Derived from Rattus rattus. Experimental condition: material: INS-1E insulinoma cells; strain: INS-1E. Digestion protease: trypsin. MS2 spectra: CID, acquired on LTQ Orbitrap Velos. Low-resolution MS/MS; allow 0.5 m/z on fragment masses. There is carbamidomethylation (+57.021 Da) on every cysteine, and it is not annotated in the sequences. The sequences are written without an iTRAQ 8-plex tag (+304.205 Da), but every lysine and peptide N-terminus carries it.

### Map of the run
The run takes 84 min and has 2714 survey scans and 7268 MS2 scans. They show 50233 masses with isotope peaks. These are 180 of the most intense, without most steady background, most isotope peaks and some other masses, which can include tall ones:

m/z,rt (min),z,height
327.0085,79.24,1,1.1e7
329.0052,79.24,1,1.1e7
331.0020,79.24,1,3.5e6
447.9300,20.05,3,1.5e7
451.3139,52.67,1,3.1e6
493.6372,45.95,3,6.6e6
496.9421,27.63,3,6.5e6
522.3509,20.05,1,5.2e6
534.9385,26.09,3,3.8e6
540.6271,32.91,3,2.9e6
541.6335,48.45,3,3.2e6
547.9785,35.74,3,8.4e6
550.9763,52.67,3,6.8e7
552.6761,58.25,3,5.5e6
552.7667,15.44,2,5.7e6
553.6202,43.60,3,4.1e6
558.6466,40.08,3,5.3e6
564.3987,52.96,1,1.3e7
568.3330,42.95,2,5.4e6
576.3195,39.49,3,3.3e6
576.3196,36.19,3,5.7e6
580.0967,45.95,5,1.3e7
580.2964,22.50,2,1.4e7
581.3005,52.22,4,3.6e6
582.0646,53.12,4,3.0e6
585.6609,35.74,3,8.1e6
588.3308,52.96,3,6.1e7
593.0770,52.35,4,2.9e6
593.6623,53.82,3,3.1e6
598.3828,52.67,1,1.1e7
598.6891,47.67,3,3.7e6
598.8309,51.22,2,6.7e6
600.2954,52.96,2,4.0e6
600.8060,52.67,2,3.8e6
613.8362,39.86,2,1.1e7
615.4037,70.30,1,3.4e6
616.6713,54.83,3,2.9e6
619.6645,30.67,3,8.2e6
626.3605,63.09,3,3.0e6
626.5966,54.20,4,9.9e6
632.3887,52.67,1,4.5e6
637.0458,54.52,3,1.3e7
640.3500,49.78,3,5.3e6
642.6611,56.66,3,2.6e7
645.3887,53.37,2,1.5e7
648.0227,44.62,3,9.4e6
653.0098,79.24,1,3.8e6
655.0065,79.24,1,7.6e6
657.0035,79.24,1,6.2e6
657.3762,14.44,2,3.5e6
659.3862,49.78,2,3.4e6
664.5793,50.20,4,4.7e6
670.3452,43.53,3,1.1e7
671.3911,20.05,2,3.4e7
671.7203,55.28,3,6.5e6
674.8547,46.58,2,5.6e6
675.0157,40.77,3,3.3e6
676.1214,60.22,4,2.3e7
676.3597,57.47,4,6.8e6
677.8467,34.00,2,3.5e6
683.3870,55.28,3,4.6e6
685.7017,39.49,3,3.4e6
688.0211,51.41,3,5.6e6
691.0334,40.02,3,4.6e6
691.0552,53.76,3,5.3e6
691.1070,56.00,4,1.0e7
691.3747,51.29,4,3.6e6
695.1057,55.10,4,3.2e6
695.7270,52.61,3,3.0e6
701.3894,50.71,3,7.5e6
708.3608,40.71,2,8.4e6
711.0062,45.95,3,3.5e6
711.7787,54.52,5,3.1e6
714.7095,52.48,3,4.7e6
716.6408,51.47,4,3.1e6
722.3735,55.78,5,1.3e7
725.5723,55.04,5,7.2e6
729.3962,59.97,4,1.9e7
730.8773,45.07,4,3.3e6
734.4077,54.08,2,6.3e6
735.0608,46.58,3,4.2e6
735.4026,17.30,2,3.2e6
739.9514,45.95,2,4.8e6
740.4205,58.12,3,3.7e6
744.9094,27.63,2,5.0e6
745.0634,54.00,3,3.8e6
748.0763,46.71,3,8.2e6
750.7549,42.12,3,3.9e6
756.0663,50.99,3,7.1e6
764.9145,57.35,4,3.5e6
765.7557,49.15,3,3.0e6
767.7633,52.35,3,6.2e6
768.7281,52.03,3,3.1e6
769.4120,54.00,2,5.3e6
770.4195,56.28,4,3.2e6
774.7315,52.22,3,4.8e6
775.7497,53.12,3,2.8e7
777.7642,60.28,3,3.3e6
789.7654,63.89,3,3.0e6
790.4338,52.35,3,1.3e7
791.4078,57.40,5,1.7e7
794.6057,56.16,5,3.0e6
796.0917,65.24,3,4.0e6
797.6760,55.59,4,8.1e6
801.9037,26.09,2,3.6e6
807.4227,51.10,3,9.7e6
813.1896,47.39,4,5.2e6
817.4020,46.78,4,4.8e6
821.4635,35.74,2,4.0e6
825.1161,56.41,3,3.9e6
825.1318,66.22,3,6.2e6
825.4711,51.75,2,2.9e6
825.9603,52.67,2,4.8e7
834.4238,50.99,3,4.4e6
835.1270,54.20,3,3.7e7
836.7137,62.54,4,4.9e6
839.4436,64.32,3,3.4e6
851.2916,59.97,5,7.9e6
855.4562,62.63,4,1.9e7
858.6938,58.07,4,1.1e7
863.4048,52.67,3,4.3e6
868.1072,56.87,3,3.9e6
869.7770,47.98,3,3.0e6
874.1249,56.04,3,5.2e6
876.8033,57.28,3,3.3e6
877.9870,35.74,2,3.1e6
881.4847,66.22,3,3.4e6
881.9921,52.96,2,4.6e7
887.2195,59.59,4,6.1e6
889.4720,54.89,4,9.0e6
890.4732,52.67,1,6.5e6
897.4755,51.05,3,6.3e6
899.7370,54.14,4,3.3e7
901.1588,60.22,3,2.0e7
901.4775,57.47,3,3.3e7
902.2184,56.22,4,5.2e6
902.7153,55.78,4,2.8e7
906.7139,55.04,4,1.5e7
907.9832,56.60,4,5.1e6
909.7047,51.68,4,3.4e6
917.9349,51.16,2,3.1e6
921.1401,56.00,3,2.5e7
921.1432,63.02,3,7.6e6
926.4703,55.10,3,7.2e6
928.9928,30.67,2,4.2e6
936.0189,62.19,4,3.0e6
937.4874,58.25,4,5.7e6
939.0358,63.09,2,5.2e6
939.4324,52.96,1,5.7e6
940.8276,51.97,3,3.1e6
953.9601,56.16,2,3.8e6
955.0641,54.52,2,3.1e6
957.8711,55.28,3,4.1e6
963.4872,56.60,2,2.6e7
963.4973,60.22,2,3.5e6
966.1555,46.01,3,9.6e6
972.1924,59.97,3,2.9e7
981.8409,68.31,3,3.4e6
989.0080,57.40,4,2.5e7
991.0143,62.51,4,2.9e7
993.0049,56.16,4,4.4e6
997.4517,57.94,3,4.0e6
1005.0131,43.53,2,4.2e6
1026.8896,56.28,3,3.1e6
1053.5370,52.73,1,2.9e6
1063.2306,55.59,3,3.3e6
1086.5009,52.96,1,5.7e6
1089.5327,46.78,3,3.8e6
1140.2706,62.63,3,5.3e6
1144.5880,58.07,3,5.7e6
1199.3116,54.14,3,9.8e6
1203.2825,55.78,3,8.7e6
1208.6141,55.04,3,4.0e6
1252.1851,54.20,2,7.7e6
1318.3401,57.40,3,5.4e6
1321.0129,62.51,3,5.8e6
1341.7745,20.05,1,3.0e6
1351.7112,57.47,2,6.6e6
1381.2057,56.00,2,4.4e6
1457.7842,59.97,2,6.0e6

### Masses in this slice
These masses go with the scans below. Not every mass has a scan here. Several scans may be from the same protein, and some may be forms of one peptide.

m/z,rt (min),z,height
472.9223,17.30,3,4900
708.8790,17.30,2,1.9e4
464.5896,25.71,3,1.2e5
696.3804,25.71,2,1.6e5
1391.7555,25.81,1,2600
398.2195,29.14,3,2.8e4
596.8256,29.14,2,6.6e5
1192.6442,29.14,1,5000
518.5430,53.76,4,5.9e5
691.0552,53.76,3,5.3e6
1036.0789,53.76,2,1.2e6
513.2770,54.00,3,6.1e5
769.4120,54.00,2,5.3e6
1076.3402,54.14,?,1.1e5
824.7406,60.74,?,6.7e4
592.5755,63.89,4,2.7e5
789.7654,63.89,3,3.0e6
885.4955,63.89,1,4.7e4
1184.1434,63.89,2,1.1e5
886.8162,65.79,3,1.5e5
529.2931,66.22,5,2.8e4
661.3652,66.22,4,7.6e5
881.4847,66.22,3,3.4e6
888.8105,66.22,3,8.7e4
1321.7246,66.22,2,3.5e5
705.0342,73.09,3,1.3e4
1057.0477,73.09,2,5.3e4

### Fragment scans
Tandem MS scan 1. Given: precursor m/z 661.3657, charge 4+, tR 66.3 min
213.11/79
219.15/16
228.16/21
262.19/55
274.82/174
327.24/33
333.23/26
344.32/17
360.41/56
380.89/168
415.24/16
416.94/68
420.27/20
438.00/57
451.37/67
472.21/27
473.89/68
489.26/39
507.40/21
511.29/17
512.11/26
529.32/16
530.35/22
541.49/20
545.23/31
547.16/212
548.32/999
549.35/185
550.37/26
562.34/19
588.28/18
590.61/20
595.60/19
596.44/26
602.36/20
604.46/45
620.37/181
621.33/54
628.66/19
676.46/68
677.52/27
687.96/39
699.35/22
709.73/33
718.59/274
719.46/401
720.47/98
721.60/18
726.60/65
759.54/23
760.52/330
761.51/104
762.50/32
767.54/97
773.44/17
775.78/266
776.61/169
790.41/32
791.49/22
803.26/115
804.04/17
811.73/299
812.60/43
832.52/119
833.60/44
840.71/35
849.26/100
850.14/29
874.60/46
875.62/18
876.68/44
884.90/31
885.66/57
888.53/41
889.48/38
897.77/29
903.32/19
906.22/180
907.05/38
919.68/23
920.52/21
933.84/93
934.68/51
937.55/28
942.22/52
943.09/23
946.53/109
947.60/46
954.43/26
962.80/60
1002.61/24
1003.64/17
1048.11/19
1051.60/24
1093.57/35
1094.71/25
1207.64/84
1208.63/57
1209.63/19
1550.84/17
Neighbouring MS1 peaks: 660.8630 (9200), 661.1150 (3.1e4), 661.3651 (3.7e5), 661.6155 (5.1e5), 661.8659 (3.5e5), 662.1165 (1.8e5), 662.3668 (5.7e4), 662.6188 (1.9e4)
Shortlist:
  DSIVLNFNPFVAFNPDPK [99%]
From: a variant or close relative of Carnitine O-palmitoyltransferase 2, mitochondrial (Cpt2, P18886, Rattus norvegicus)
Peak assignments: 451.37 (y1), 548.32 (y2), 274.82 (y2²⁺), 760.52 (y4), 380.89 (y4²⁺), 874.60 (y5), 596.44 (y8²⁺), 718.59 (y10²⁺), 849.26 (y12²⁺), 906.22 (y13²⁺), 420.27 (b1), 507.40 (b2), 620.37 (b3), 719.46 (b4), 832.52 (b5), 946.53 (b6), 1093.57 (b7), 1207.64 (b8), 1550.84 (b11), 811.73 (b12²⁺), 530.35 (y2-H2O), 489.26 (b2-H2O), 547.16 (y7²⁺ or b7²⁺), 775.78 (y11²⁺ or b11²⁺), 549.35 (y2 isotope), 621.33 (b3 isotope), 720.47 (b4 isotope), 761.51 (y4 isotope), 833.60 (b5 isotope), 875.62 (y5 isotope), 947.60 (b6 isotope), 1094.71 (b7 isotope), 1208.63 (b8 isotope)

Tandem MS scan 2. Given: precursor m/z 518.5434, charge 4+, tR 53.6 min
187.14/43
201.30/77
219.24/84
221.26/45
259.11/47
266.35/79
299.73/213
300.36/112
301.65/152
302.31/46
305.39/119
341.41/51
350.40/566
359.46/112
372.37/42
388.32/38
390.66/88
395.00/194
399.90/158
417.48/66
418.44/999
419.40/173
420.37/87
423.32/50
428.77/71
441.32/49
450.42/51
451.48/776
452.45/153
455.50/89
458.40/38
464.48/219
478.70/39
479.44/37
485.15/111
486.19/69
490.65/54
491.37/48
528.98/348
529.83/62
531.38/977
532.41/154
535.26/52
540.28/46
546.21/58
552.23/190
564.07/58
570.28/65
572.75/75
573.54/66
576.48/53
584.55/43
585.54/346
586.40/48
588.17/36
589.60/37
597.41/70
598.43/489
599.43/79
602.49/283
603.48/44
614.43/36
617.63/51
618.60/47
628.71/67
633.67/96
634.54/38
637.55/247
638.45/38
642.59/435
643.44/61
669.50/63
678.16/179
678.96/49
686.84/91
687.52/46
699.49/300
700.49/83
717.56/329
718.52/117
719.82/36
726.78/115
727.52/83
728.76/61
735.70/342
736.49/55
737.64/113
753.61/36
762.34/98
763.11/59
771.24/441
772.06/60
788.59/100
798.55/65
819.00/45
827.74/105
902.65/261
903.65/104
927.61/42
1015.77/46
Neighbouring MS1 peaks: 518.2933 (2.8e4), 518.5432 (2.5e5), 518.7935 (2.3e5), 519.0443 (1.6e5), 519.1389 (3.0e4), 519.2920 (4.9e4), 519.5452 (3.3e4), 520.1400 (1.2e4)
Shortlist:
  LLADANLEEVTM(+15.99)K [99%]
From: Protein DEK (Dek, Q6AXS3, Rattus norvegicus)
Peak assignments: 451.48 (y1), 598.43 (y2), 299.73 (y2²⁺), 699.49 (y3), 350.40 (y3²⁺), 798.55 (y4), 399.90 (y4²⁺), 927.61 (y5), 464.48 (y5²⁺), 528.98 (y6²⁺), 585.54 (y7²⁺), 642.59 (y8²⁺), 735.70 (y10²⁺), 771.24 (y11²⁺), 827.74 (y12²⁺), 418.44 (b1), 531.38 (b2), 602.49 (b3), 717.56 (b4), 359.46 (b4²⁺), 788.59 (b5), 395.00 (b5²⁺), 902.65 (b6), 1015.77 (b7), 637.55 (b9²⁺), 686.84 (b10²⁺), 737.64 (b11²⁺), 584.55 (b3-H2O), 678.16 (y9²⁺ or b10-H2O²⁺), 419.40 (b1 isotope), 452.45 (y1 isotope), 532.41 (b2 isotope), 599.43 (y2 isotope), 603.48 (b3 isotope), 700.49 (y3 isotope), 718.52 (b4 isotope), 903.65 (b6 isotope)

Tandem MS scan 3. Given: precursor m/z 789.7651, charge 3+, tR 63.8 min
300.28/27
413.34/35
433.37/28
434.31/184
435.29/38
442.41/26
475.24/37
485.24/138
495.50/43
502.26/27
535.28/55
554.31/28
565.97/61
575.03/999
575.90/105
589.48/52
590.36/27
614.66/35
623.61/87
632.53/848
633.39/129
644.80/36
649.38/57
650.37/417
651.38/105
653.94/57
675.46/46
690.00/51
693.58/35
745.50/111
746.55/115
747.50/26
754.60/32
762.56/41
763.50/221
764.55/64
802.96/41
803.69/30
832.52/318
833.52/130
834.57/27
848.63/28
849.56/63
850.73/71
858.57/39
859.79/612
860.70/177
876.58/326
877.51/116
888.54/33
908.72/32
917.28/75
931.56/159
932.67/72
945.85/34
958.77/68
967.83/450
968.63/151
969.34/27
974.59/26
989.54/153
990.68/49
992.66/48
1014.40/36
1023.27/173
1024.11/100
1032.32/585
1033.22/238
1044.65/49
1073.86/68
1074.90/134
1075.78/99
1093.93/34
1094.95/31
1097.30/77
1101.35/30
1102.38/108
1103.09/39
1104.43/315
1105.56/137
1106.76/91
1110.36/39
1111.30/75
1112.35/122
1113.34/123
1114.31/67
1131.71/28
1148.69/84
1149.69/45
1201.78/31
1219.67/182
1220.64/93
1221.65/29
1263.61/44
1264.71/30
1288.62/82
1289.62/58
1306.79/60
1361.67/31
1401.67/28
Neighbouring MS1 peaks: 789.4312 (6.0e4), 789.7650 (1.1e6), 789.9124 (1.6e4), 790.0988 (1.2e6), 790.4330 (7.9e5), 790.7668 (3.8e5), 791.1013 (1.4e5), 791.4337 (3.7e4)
Shortlist:
  ETDLLLDDSLVSLFGNRR [99%]
From: Peroxiredoxin-5, mitochondrial (Prdx5, Q9R063, Rattus norvegicus)
Peak assignments: 502.26 (y4), 649.38 (y5), 762.56 (y6), 849.56 (y7), 1148.69 (y10), 575.03 (y10²⁺), 632.53 (y11²⁺), 690.00 (y12²⁺), 746.55 (y13²⁺), 802.96 (y14²⁺), 859.79 (y15²⁺), 967.83 (y17²⁺), 434.31 (b1), 535.28 (b2), 650.37 (b3), 763.50 (b4), 876.58 (b5), 989.54 (b6), 1219.67 (b8), 1306.79 (b9), 653.94 (b9²⁺), 1097.30 (b17²⁺), 485.24 (y4-NH3), 832.52 (y7-NH3), 931.56 (y8-NH3), 1044.65 (y9-NH3), 1131.71 (y10-NH3), 623.61 (y11-H2O²⁺), 858.57 (b5-H2O), 745.50 (b4-H2O or y6-NH3), 435.29 (b1 isotope), 651.38 (b3 isotope), 764.55 (b4 isotope), 833.52 (y7-NH3 isotope), 877.51 (b5 isotope), 932.67 (y8-NH3 isotope), 990.68 (b6 isotope), 1149.69 (y10 isotope), 1220.64 (b8 isotope)

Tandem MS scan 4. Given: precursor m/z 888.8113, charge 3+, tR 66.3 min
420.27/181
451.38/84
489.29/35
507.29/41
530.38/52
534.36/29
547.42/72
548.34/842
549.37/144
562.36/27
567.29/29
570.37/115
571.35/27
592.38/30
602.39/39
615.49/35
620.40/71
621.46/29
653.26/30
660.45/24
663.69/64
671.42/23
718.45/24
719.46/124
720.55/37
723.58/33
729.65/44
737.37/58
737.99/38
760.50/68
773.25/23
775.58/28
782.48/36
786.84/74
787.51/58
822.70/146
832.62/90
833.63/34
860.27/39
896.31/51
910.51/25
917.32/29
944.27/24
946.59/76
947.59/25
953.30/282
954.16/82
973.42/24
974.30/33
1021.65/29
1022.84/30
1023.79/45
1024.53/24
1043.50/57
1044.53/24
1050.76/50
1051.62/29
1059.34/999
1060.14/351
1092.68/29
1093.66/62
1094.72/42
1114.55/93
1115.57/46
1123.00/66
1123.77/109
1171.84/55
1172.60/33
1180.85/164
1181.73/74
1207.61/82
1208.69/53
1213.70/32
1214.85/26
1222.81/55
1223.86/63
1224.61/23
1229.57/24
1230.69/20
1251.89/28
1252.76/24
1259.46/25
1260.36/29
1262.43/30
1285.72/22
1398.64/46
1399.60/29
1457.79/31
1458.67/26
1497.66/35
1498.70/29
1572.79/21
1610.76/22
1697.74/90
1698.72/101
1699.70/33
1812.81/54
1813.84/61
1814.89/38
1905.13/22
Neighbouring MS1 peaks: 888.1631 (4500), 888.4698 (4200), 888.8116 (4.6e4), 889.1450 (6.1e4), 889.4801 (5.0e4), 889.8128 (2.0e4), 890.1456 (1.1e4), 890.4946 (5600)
Shortlist: no reliable match

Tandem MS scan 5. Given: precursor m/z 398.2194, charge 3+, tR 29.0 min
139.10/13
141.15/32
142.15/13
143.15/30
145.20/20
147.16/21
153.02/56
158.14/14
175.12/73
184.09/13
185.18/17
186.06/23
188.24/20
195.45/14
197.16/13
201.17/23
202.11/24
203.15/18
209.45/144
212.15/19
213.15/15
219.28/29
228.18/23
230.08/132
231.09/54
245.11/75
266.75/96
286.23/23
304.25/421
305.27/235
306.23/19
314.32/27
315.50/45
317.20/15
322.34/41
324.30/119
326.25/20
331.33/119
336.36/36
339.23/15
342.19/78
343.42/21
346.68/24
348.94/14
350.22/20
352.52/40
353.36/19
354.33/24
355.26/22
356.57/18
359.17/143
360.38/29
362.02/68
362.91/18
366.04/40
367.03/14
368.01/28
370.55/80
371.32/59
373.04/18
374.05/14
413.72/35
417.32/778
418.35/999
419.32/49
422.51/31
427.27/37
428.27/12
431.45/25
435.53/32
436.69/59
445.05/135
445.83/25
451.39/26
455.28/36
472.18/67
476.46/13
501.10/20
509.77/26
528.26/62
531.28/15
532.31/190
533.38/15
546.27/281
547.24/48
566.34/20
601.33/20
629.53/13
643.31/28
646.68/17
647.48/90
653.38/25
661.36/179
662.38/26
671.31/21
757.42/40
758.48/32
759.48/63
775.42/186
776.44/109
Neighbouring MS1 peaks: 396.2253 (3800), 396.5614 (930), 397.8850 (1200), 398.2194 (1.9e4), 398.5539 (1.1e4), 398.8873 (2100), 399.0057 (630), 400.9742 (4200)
Shortlist:
  INDEIER [99%]
From: Guanine nucleotide-binding protein G(q) subunit alpha (Gnaq, P82471, Rattus norvegicus)
Peak assignments: 175.12 (y1), 304.25 (y2), 417.32 (y3), 209.45 (y3²⁺), 546.27 (y4), 661.36 (y5), 331.33 (y5²⁺), 775.42 (y6), 418.35 (b1), 532.31 (b2), 266.75 (b2²⁺), 647.48 (b3), 324.30 (b3²⁺), 286.23 (y2-H2O), 419.32 (b1 isotope), 533.38 (b2 isotope), 547.24 (y4 isotope), 662.38 (y5 isotope)

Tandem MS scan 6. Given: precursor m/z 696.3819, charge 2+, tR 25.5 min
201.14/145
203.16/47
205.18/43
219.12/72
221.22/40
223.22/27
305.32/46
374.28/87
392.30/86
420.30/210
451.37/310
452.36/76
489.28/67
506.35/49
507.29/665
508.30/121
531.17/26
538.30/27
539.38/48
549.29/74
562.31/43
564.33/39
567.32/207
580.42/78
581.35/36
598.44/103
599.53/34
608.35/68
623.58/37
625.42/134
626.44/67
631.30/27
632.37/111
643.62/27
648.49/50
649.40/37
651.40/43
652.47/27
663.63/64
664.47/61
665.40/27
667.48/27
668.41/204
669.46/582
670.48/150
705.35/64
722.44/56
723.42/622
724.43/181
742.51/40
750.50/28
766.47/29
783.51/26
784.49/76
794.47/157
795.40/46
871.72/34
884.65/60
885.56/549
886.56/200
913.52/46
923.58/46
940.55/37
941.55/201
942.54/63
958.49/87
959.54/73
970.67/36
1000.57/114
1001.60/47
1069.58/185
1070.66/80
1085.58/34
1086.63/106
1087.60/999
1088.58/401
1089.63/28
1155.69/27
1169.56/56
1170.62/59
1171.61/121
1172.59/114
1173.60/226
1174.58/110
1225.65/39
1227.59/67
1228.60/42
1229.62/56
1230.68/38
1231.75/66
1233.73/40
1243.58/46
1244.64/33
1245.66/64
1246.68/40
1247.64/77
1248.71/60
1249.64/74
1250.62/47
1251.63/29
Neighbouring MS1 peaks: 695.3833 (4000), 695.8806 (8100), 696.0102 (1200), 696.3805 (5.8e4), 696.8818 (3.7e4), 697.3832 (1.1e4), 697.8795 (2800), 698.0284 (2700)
Shortlist:
  SDTDAFK [99%]
From: Carnitine O-palmitoyltransferase 2, mitochondrial (Cpt2, P18886, Rattus norvegicus)
Peak assignments: 451.37 (y1), 598.44 (y2), 669.46 (y3), 784.49 (y4), 885.56 (y5), 1000.57 (y6), 392.30 (b1), 507.29 (b2), 608.35 (b3), 723.42 (b4), 794.47 (b5), 941.55 (b6), 489.28 (b2-H2O), 705.35 (b4-H2O), 923.58 (b6-H2O), 913.52 (a6), 452.36 (y1 isotope), 508.30 (b2 isotope), 599.53 (y2 isotope), 670.48 (y3 isotope), 724.43 (b4 isotope), 795.40 (b5 isotope), 886.56 (y5 isotope), 942.54 (b6 isotope), 1001.60 (y6 isotope)

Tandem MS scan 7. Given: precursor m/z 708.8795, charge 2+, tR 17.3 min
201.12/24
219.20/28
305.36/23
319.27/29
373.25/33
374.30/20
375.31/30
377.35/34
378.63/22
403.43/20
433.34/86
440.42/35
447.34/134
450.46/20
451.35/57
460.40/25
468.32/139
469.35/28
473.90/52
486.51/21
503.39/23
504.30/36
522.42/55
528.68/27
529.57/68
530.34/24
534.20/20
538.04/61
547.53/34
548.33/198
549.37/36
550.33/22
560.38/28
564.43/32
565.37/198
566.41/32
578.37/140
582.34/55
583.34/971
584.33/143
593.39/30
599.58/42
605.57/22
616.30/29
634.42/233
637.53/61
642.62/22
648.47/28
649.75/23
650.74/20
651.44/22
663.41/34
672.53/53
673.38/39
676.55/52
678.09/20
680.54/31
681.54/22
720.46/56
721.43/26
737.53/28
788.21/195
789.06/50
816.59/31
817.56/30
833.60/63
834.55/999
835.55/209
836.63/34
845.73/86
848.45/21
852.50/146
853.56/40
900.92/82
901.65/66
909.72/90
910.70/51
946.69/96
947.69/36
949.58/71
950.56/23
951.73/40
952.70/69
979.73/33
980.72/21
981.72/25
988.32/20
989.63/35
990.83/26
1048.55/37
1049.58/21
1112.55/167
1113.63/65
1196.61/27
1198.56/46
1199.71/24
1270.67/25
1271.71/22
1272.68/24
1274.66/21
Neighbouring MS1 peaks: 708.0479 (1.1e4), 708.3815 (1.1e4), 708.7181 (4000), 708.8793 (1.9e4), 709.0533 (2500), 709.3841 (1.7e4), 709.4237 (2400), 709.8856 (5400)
Shortlist:
  YDPGDNK [99%]
From: Kelch-like protein 25 (Klhl25, Q4KLM4, Rattus norvegicus)
Peak assignments: 451.35 (y1), 834.55 (y5), 949.58 (y6), 468.32 (b1), 583.34 (b2), 852.50 (b5), 433.34 (y1-H2O), 548.33 (y2-NH3), 816.59 (y5-H2O), 440.42 (a1), 565.37 (y2 or b2-H2O), 469.35 (b1 isotope), 549.37 (y2-NH3 isotope), 584.33 (b2 isotope), 835.55 (y5 isotope), 853.56 (b5 isotope), 950.56 (y6 isotope)

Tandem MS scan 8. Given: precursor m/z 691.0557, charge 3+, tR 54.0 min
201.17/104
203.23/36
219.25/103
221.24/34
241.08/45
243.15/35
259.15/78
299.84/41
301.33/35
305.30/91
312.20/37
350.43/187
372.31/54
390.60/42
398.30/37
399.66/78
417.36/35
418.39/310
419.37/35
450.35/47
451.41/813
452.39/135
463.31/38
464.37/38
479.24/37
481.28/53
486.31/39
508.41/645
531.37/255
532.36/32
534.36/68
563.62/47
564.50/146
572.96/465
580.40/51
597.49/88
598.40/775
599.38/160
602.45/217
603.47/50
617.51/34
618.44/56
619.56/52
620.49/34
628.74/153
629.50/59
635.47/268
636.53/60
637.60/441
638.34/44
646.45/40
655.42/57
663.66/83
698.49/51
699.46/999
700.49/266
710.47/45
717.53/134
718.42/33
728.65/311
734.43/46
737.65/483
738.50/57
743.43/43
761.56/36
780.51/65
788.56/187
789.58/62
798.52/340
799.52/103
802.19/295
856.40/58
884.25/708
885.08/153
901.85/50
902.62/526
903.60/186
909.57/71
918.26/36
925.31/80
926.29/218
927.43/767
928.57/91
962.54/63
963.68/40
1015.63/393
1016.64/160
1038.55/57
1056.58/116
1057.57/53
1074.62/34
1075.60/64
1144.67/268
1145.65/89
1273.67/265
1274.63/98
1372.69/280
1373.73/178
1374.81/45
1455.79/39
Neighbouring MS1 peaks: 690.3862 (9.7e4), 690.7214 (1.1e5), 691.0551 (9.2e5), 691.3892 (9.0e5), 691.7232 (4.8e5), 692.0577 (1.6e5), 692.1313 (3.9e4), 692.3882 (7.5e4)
Same neutral mass as scan 2, in a different charge state and at about the same time. The peaks in common include scan 2's y1, y2, y2²⁺, y3, y3²⁺, y4, y5 and y5²⁺.
Shortlist:
  LLADANLEEVTM(+15.99)K [99%]
From: Protein DEK (Dek, Q6AXS3, Rattus norvegicus)
Peak assignments: 451.41 (y1), 598.40 (y2), 299.84 (y2²⁺), 699.46 (y3), 350.43 (y3²⁺), 798.52 (y4), 927.43 (y5), 464.37 (y5²⁺), 1056.58 (y6), 418.39 (b1), 531.37 (b2), 602.45 (b3), 717.53 (b4), 788.56 (b5), 902.62 (b6), 1015.63 (b7), 508.41 (b7²⁺), 1144.67 (b8), 572.96 (b8²⁺), 1273.67 (b9), 637.60 (b9²⁺), 1372.69 (b10), 737.65 (b11²⁺), 580.40 (y2-H2O), 780.51 (y4-H2O), 909.57 (y5-H2O), 1038.55 (y6-H2O), 728.65 (b11-H2O²⁺), 802.19 (b12-H2O²⁺), 419.37 (b1 isotope), 452.39 (y1 isotope), 532.36 (b2 isotope), 599.38 (y2 isotope), 603.47 (b3 isotope), 700.49 (y3 isotope), 718.42 (b4 isotope), 789.58 (b5 isotope), 799.52 (y4 isotope), 903.60 (b6 isotope), 928.57 (y5 isotope), 1016.64 (b7 isotope), 1057.57 (y6 isotope), 1145.65 (b8 isotope), 1274.63 (b9 isotope), 1373.73 (b10 isotope)

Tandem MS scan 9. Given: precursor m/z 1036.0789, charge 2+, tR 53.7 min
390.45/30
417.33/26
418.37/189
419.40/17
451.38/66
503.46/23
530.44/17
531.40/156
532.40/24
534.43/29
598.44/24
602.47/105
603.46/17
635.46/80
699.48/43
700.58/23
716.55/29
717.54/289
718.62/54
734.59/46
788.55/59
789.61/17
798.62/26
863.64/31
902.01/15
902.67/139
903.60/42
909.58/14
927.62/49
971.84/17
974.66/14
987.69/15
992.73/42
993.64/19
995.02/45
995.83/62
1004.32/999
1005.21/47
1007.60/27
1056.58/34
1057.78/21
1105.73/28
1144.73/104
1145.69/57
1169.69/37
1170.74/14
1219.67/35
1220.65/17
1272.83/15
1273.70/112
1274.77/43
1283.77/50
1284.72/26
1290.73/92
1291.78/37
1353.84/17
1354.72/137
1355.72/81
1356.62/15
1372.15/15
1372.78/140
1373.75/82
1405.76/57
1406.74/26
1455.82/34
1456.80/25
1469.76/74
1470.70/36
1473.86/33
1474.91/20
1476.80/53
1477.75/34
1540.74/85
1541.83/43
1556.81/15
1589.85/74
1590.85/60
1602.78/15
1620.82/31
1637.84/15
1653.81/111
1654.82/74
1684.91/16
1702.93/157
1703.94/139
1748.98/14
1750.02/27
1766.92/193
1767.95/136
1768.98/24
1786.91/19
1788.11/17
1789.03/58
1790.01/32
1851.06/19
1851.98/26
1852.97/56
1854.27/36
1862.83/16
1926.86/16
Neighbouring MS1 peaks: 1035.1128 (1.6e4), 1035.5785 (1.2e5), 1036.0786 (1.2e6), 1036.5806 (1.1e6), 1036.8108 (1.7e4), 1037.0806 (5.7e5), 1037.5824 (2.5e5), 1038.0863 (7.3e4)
Same neutral mass as scan 2, in a different charge state and at about the same time. Recurring here: scan 2's b3, b4, b5, b6, y1, y2, y4 and y5.
Shortlist:
  LLADANLEEVTM(+15.99)K [99%]
From: Protein DEK (Dek, Q6AXS3, Rattus norvegicus)
Peak assignments: 451.38 (y1), 598.44 (y2), 798.62 (y4), 927.62 (y5), 1056.58 (y6), 1169.69 (y7), 1283.77 (y8), 1354.72 (y9), 1469.76 (y10), 1540.74 (y11), 1653.81 (y12), 418.37 (b1), 531.40 (b2), 602.47 (b3), 717.54 (b4), 788.55 (b5), 902.67 (b6), 1144.73 (b8), 1273.70 (b9), 1372.78 (b10), 1473.86 (b11), 1620.82 (b12), 1455.82 (b11-H2O), 390.45 (a1), 503.46 (a2), 419.40 (b1 isotope), 532.40 (b2 isotope), 603.46 (b3 isotope), 718.62 (b4 isotope), 789.61 (b5 isotope), 903.60 (b6 isotope), 1057.78 (y6 isotope), 1145.69 (b8 isotope), 1170.74 (y7 isotope), 1274.77 (b9 isotope), 1284.72 (y8 isotope), 1373.75 (b10 isotope), 1470.70 (y10 isotope), 1474.91 (b11 isotope), 1541.83 (y11 isotope), 1654.82 (y12 isotope)

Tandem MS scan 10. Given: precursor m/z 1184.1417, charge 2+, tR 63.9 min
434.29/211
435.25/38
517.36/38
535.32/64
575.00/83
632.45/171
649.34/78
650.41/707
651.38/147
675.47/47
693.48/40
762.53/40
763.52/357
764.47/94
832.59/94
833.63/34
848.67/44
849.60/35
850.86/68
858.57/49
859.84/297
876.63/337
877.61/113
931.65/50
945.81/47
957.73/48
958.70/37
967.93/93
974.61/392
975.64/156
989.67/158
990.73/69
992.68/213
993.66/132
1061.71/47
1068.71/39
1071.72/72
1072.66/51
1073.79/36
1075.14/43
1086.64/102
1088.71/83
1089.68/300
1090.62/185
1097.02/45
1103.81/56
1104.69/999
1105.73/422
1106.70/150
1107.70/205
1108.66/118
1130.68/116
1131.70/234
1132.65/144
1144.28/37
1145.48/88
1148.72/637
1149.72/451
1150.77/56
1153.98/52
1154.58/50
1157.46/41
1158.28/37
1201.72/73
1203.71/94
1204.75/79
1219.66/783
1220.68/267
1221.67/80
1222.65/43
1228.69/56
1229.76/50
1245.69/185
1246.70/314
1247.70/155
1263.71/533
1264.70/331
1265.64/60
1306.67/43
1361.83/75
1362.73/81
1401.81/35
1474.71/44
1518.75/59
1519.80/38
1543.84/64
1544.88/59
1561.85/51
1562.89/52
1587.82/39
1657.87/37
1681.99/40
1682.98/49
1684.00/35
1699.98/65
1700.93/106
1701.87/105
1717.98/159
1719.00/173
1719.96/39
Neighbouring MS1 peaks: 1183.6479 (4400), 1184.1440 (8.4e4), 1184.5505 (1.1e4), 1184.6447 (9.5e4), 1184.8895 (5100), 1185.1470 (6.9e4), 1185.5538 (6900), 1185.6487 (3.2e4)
The same neutral mass as scan 3, in a different charge state and at about the same time. Shared peaks include that scan's b8, b9, y5, y6, y10, y10²⁺, y15²⁺ and y17²⁺.
Shortlist:
  ETDLLLDDSLVSLFGNRR [99%]
From: Peroxiredoxin-5, mitochondrial (Prdx5, Q9R063, Rattus norvegicus)
Peak assignments: 649.34 (y5), 762.53 (y6), 1061.71 (y9), 1148.72 (y10), 575.00 (y10²⁺), 1263.71 (y11), 1717.98 (y15), 859.84 (y15²⁺), 967.93 (y17²⁺), 434.29 (b1), 535.32 (b2), 650.41 (b3), 763.52 (b4), 876.63 (b5), 989.67 (b6), 1104.69 (b7), 1219.66 (b8), 1306.67 (b9), 1518.75 (b11), 1719.00 (b13), 832.59 (y7-NH3), 931.65 (y8-NH3), 1130.68 (y10-H2O), 1131.70 (y10-NH3), 1245.69 (y11-H2O), 1246.70 (y11-NH3), 1361.83 (y12-NH3), 1699.98 (y15-H2O), 517.36 (b2-H2O), 858.57 (b5-H2O), 1086.64 (b7-H2O), 1201.72 (b8-H2O), 1401.81 (b10-H2O), 848.67 (a5), 1700.93 (b13-H2O or y15-NH3), 435.25 (b1 isotope), 651.38 (b3 isotope), 764.47 (b4 isotope), 833.63 (y7-NH3 isotope), 877.61 (b5 isotope), 990.73 (b6 isotope), 1105.73 (b7 isotope), 1132.65 (y10-NH3 isotope), 1149.72 (y10 isotope), 1220.68 (b8 isotope), 1247.70 (y11-NH3 isotope), 1264.70 (y11 isotope), 1519.80 (b11 isotope), 1719.96 (b13 isotope)

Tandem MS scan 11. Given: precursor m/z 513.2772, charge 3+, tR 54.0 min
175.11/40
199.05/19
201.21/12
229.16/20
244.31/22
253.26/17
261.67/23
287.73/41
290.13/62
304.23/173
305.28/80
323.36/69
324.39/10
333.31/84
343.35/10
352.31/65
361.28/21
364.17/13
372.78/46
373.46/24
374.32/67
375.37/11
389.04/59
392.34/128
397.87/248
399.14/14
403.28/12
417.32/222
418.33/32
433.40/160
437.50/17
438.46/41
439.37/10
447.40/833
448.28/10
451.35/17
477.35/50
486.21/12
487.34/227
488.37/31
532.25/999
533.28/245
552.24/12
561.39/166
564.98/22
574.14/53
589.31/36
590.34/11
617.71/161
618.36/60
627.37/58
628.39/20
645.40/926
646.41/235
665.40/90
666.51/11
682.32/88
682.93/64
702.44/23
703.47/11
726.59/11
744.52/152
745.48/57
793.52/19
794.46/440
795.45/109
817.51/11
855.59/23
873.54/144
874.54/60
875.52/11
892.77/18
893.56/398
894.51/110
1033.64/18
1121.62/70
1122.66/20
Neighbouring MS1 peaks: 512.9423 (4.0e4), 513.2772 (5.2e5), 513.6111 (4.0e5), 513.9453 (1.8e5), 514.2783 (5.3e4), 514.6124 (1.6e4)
Shortlist:
  SICEVLDLER [99%]
From: Protein DEK (Dek, Q6AXS3, Rattus norvegicus)
Peak assignments: 175.11 (y1), 304.23 (y2), 417.32 (y3), 532.25 (y4), 645.40 (y5), 323.36 (y5²⁺), 744.52 (y6), 372.78 (y6²⁺), 873.54 (y7), 574.14 (y9²⁺), 392.34 (b1), 665.40 (b3), 333.31 (b3²⁺), 794.46 (b4), 397.87 (b4²⁺), 893.56 (b5), 447.40 (b5²⁺), 1121.62 (b7), 561.39 (b7²⁺), 617.71 (b8²⁺), 682.32 (b9²⁺), 627.37 (y5-H2O), 564.98 (y9-H2O²⁺), 487.34 (b2-H2O), 438.46 (b5-H2O²⁺), 477.35 (a2), 418.33 (y3 isotope), 488.37 (b2-H2O isotope), 533.28 (y4 isotope), 646.41 (y5 isotope), 666.51 (b3 isotope), 745.48 (y6 isotope), 795.45 (b4 isotope), 874.54 (y7 isotope), 894.51 (b5 isotope), 1122.66 (b7 isotope)

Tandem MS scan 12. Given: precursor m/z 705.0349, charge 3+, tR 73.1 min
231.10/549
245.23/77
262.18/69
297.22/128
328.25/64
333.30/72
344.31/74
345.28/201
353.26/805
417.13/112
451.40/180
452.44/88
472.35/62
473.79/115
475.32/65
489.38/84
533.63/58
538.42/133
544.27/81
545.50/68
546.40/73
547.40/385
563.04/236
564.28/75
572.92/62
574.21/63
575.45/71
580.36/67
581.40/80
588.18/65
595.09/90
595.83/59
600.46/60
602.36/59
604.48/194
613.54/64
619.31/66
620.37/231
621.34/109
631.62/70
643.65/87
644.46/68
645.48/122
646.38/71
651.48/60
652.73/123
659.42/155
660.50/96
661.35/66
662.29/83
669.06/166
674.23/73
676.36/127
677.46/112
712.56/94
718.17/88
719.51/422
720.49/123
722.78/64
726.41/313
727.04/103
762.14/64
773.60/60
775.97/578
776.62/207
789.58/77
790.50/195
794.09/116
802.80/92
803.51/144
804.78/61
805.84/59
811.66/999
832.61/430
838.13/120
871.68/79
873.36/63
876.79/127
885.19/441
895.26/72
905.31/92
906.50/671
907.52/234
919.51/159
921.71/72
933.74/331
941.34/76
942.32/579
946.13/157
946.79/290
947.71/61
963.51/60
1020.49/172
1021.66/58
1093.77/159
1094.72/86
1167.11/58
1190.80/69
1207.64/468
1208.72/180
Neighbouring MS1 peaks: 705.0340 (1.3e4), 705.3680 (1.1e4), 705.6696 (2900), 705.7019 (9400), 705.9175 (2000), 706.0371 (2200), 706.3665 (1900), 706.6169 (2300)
Relative to scan 1, the neutral mass is about 529.35 Da lighter. The peaks in common include that scan's b3, b4, b5, b6, b7, b8 and b12²⁺. Moved by the same mass: scan 1's y4 to 231.10 (y2 here), y5 to 345.28 (y3 here).
Shortlist:
  DSIVLNFNPFVAFNPD [99%]
From: a variant or close relative of Carnitine O-palmitoyltransferase 2, mitochondrial (Cpt2, P18886, Rattus norvegicus)
Peak assignments: 231.10 (y2), 345.28 (y3), 563.04 (y5), 662.29 (y6), 906.50 (y8), 1020.49 (y9), 620.37 (b3), 719.51 (b4), 832.61 (b5), 946.79 (b6), 1093.77 (b7), 547.40 (b7²⁺), 1207.64 (b8), 604.48 (b8²⁺), 726.41 (b10²⁺), 775.97 (b11²⁺), 811.66 (b12²⁺), 885.19 (b13²⁺), 942.32 (b14²⁺), 328.25 (y3-NH3), 489.38 (b2-H2O), 602.36 (b3-H2O), 621.34 (b3 isotope), 720.49 (b4 isotope), 907.52 (y8 isotope), 947.71 (b6 isotope), 1021.66 (y9 isotope), 1094.72 (b7 isotope), 1208.72 (b8 isotope)

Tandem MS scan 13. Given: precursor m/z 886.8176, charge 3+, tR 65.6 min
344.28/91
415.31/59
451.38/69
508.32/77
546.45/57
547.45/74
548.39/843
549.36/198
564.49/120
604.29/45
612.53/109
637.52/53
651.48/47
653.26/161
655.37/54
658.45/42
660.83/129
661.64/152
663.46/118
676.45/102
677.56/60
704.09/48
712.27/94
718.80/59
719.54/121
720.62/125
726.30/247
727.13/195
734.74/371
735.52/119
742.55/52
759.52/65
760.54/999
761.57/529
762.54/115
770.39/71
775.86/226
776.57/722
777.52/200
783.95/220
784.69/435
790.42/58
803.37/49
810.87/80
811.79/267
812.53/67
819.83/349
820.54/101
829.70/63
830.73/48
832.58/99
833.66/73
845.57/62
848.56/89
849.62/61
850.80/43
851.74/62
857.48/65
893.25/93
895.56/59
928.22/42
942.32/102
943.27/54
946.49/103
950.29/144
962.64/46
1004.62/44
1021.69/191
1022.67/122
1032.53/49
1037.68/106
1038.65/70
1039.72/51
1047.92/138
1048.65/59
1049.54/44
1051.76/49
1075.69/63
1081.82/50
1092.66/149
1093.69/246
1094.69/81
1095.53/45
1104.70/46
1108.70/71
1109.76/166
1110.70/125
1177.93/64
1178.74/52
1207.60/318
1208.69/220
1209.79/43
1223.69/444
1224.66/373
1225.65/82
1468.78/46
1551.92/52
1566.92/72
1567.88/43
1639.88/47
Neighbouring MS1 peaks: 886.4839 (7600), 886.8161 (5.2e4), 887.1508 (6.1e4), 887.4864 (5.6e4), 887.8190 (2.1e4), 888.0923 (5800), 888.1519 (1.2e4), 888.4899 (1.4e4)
Shortlist: unassigned

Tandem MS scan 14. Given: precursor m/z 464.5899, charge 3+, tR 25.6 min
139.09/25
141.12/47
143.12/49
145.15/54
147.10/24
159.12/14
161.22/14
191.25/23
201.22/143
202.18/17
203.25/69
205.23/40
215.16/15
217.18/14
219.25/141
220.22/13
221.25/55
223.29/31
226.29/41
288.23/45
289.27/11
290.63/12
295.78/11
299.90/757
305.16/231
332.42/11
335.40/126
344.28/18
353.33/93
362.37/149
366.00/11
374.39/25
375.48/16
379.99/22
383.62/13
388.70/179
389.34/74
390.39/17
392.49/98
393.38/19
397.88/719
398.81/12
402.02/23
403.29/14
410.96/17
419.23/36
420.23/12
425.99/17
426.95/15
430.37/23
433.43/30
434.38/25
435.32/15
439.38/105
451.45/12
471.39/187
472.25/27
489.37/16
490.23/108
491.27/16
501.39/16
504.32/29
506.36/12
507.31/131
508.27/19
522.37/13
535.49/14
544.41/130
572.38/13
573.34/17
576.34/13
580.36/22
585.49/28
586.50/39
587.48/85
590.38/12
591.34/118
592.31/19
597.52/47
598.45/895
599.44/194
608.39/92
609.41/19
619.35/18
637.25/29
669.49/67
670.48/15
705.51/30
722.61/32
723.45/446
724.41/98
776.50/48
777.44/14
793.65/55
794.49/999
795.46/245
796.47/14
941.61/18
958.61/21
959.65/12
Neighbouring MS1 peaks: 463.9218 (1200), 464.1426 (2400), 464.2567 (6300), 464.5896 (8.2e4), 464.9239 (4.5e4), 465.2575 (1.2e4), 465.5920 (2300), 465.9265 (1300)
Same neutral mass as scan 6, at another charge and at about the same time. Recurring here: that scan's b2, b3, b4, b5, y2 and y3.
Shortlist:
  SDTDAFK [98%]
From: Carnitine O-palmitoyltransferase 2, mitochondrial (Cpt2, P18886, Rattus norvegicus)
Peak assignments: 226.29 (y1²⁺), 598.45 (y2), 299.90 (y2²⁺), 669.49 (y3), 335.40 (y3²⁺), 507.31 (b2), 608.39 (b3), 723.45 (b4), 362.37 (b4²⁺), 794.49 (b5), 397.88 (b5²⁺), 471.39 (b6²⁺), 433.43 (y1-H2O), 591.34 (b3-NH3), 353.33 (b4-H2O²⁺), 776.50 (b5-H2O), 388.70 (b5-H2O²⁺), 508.27 (b2 isotope), 592.31 (b3-NH3 isotope), 599.44 (y2 isotope), 609.41 (b3 isotope), 670.48 (y3 isotope), 724.41 (b4 isotope), 777.44 (b5-H2O isotope), 795.46 (b5 isotope)

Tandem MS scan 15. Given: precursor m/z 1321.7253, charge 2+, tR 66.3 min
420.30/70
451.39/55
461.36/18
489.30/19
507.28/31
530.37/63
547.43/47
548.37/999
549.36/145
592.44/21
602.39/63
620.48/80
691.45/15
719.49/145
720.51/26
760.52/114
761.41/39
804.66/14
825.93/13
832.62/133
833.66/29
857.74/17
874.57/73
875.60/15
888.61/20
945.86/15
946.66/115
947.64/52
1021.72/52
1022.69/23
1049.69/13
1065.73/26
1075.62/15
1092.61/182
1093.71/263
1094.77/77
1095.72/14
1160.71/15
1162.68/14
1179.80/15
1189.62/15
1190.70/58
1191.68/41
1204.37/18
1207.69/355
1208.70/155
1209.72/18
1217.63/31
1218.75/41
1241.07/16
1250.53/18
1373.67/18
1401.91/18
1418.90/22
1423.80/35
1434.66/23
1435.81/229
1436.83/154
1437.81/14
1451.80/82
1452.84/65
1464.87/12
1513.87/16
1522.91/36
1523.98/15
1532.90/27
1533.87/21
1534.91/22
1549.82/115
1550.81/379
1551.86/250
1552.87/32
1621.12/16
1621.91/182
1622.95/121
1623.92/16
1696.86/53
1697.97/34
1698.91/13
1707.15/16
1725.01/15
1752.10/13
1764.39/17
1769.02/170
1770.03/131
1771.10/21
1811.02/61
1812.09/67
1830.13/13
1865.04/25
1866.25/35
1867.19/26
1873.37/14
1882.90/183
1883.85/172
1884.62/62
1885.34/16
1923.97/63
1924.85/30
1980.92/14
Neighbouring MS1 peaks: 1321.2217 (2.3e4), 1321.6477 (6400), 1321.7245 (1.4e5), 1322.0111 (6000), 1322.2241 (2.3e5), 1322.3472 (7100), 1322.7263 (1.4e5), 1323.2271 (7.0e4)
The same neutral mass as scan 1, at another charge and at about the same time. Recurring here: scan 1's b6, b7, b8, b11, y1, y2, y4 and y5.
Shortlist:
  DSIVLNFNPFVAFNPDPK [99%]
From: a variant or close relative of Carnitine O-palmitoyltransferase 2, mitochondrial (Cpt2, P18886, Rattus norvegicus)
Peak assignments: 451.39 (y1), 548.37 (y2), 760.52 (y4), 874.57 (y5), 1021.72 (y6), 1092.61 (y7), 1191.68 (y8), 1435.81 (y10), 1549.82 (y11), 1696.86 (y12), 1811.02 (y13), 1923.97 (y14), 420.30 (b1), 507.28 (b2), 620.48 (b3), 719.49 (b4), 832.62 (b5), 946.66 (b6), 1093.71 (b7), 1207.69 (b8), 1451.80 (b10), 1550.81 (b11), 1621.91 (b12), 1769.02 (b13), 1882.90 (b14), 530.37 (y2-H2O), 1418.90 (y10-NH3), 602.39 (b3-H2O), 1190.70 (b8-NH3), 1865.04 (b14-H2O), 592.44 (a3), 1065.73 (a7), 1423.80 (a10), 1522.91 (a11), 549.36 (y2 isotope), 720.51 (b4 isotope), 761.41 (y4 isotope), 833.66 (b5 isotope), 875.60 (y5 isotope), 947.64 (b6 isotope), 1022.69 (y6 isotope), 1094.77 (b7 isotope), 1208.70 (b8 isotope), 1436.83 (y10 isotope), 1452.84 (b10 isotope), 1551.86 (b11 isotope), 1622.95 (b12 isotope), 1697.97 (y12 isotope), 1770.03 (b13 isotope), 1812.09 (y13 isotope), 1883.85 (b14 isotope), 1924.85 (y14 isotope)

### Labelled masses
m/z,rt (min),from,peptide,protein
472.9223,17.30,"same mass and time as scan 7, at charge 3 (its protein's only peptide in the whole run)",YDPGDNK,Klhl25 (rests on one peptide)
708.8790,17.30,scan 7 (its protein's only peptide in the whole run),YDPGDNK,Klhl25 (rests on one peptide)
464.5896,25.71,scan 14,SDTDAFK,Cpt2
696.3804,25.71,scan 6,SDTDAFK,Cpt2
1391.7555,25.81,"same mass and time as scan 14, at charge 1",SDTDAFK,Cpt2
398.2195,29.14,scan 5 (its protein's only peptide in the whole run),INDEIER,Gnaq (rests on one peptide)
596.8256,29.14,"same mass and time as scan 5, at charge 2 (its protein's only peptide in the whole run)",INDEIER,Gnaq (rests on one peptide)
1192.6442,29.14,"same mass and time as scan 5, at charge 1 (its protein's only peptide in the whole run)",INDEIER,Gnaq (rests on one peptide)
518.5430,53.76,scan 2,LLADANLEEVTM(+15.99)K,Dek
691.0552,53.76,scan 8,LLADANLEEVTM(+15.99)K,Dek
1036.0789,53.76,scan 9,LLADANLEEVTM(+15.99)K,Dek
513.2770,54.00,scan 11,SICEVLDLER,Dek
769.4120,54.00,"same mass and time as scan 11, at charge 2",SICEVLDLER,Dek
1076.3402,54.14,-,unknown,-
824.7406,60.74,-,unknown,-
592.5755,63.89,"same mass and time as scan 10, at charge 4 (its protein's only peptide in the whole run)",ETDLLLDDSLVSLFGNRR,Prdx5 (rests on one peptide)
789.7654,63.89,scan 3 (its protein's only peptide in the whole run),ETDLLLDDSLVSLFGNRR,Prdx5 (rests on one peptide)
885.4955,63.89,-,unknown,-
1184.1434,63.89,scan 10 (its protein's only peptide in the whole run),ETDLLLDDSLVSLFGNRR,Prdx5 (rests on one peptide)
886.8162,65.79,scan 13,unknown,-
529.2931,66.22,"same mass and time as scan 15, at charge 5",DSIVLNFNPFVAFNPDPK,a variant or close relative of Cpt2
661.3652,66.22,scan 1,DSIVLNFNPFVAFNPDPK,a variant or close relative of Cpt2
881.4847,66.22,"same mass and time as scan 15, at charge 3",DSIVLNFNPFVAFNPDPK,a variant or close relative of Cpt2
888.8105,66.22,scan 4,unknown,-
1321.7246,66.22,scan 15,DSIVLNFNPFVAFNPDPK,a variant or close relative of Cpt2
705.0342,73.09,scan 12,DSIVLNFNPFVAFNPD,a variant or close relative of Cpt2
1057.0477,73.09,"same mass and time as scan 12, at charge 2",DSIVLNFNPFVAFNPD,a variant or close relative of Cpt2

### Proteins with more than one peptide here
- Scans 1, 6, 12, 14 and 15: 3 peptides of Carnitine O-palmitoyltransferase 2, mitochondrial (Cpt2, P18886, Rattus norvegicus) or of its close relatives.
- Scans 2, 8, 9 and 11: 2 peptides of Protein DEK (Dek, Q6AXS3, Rattus norvegicus). These scans cover residues 161-170 and 335-347 of its 378 residues.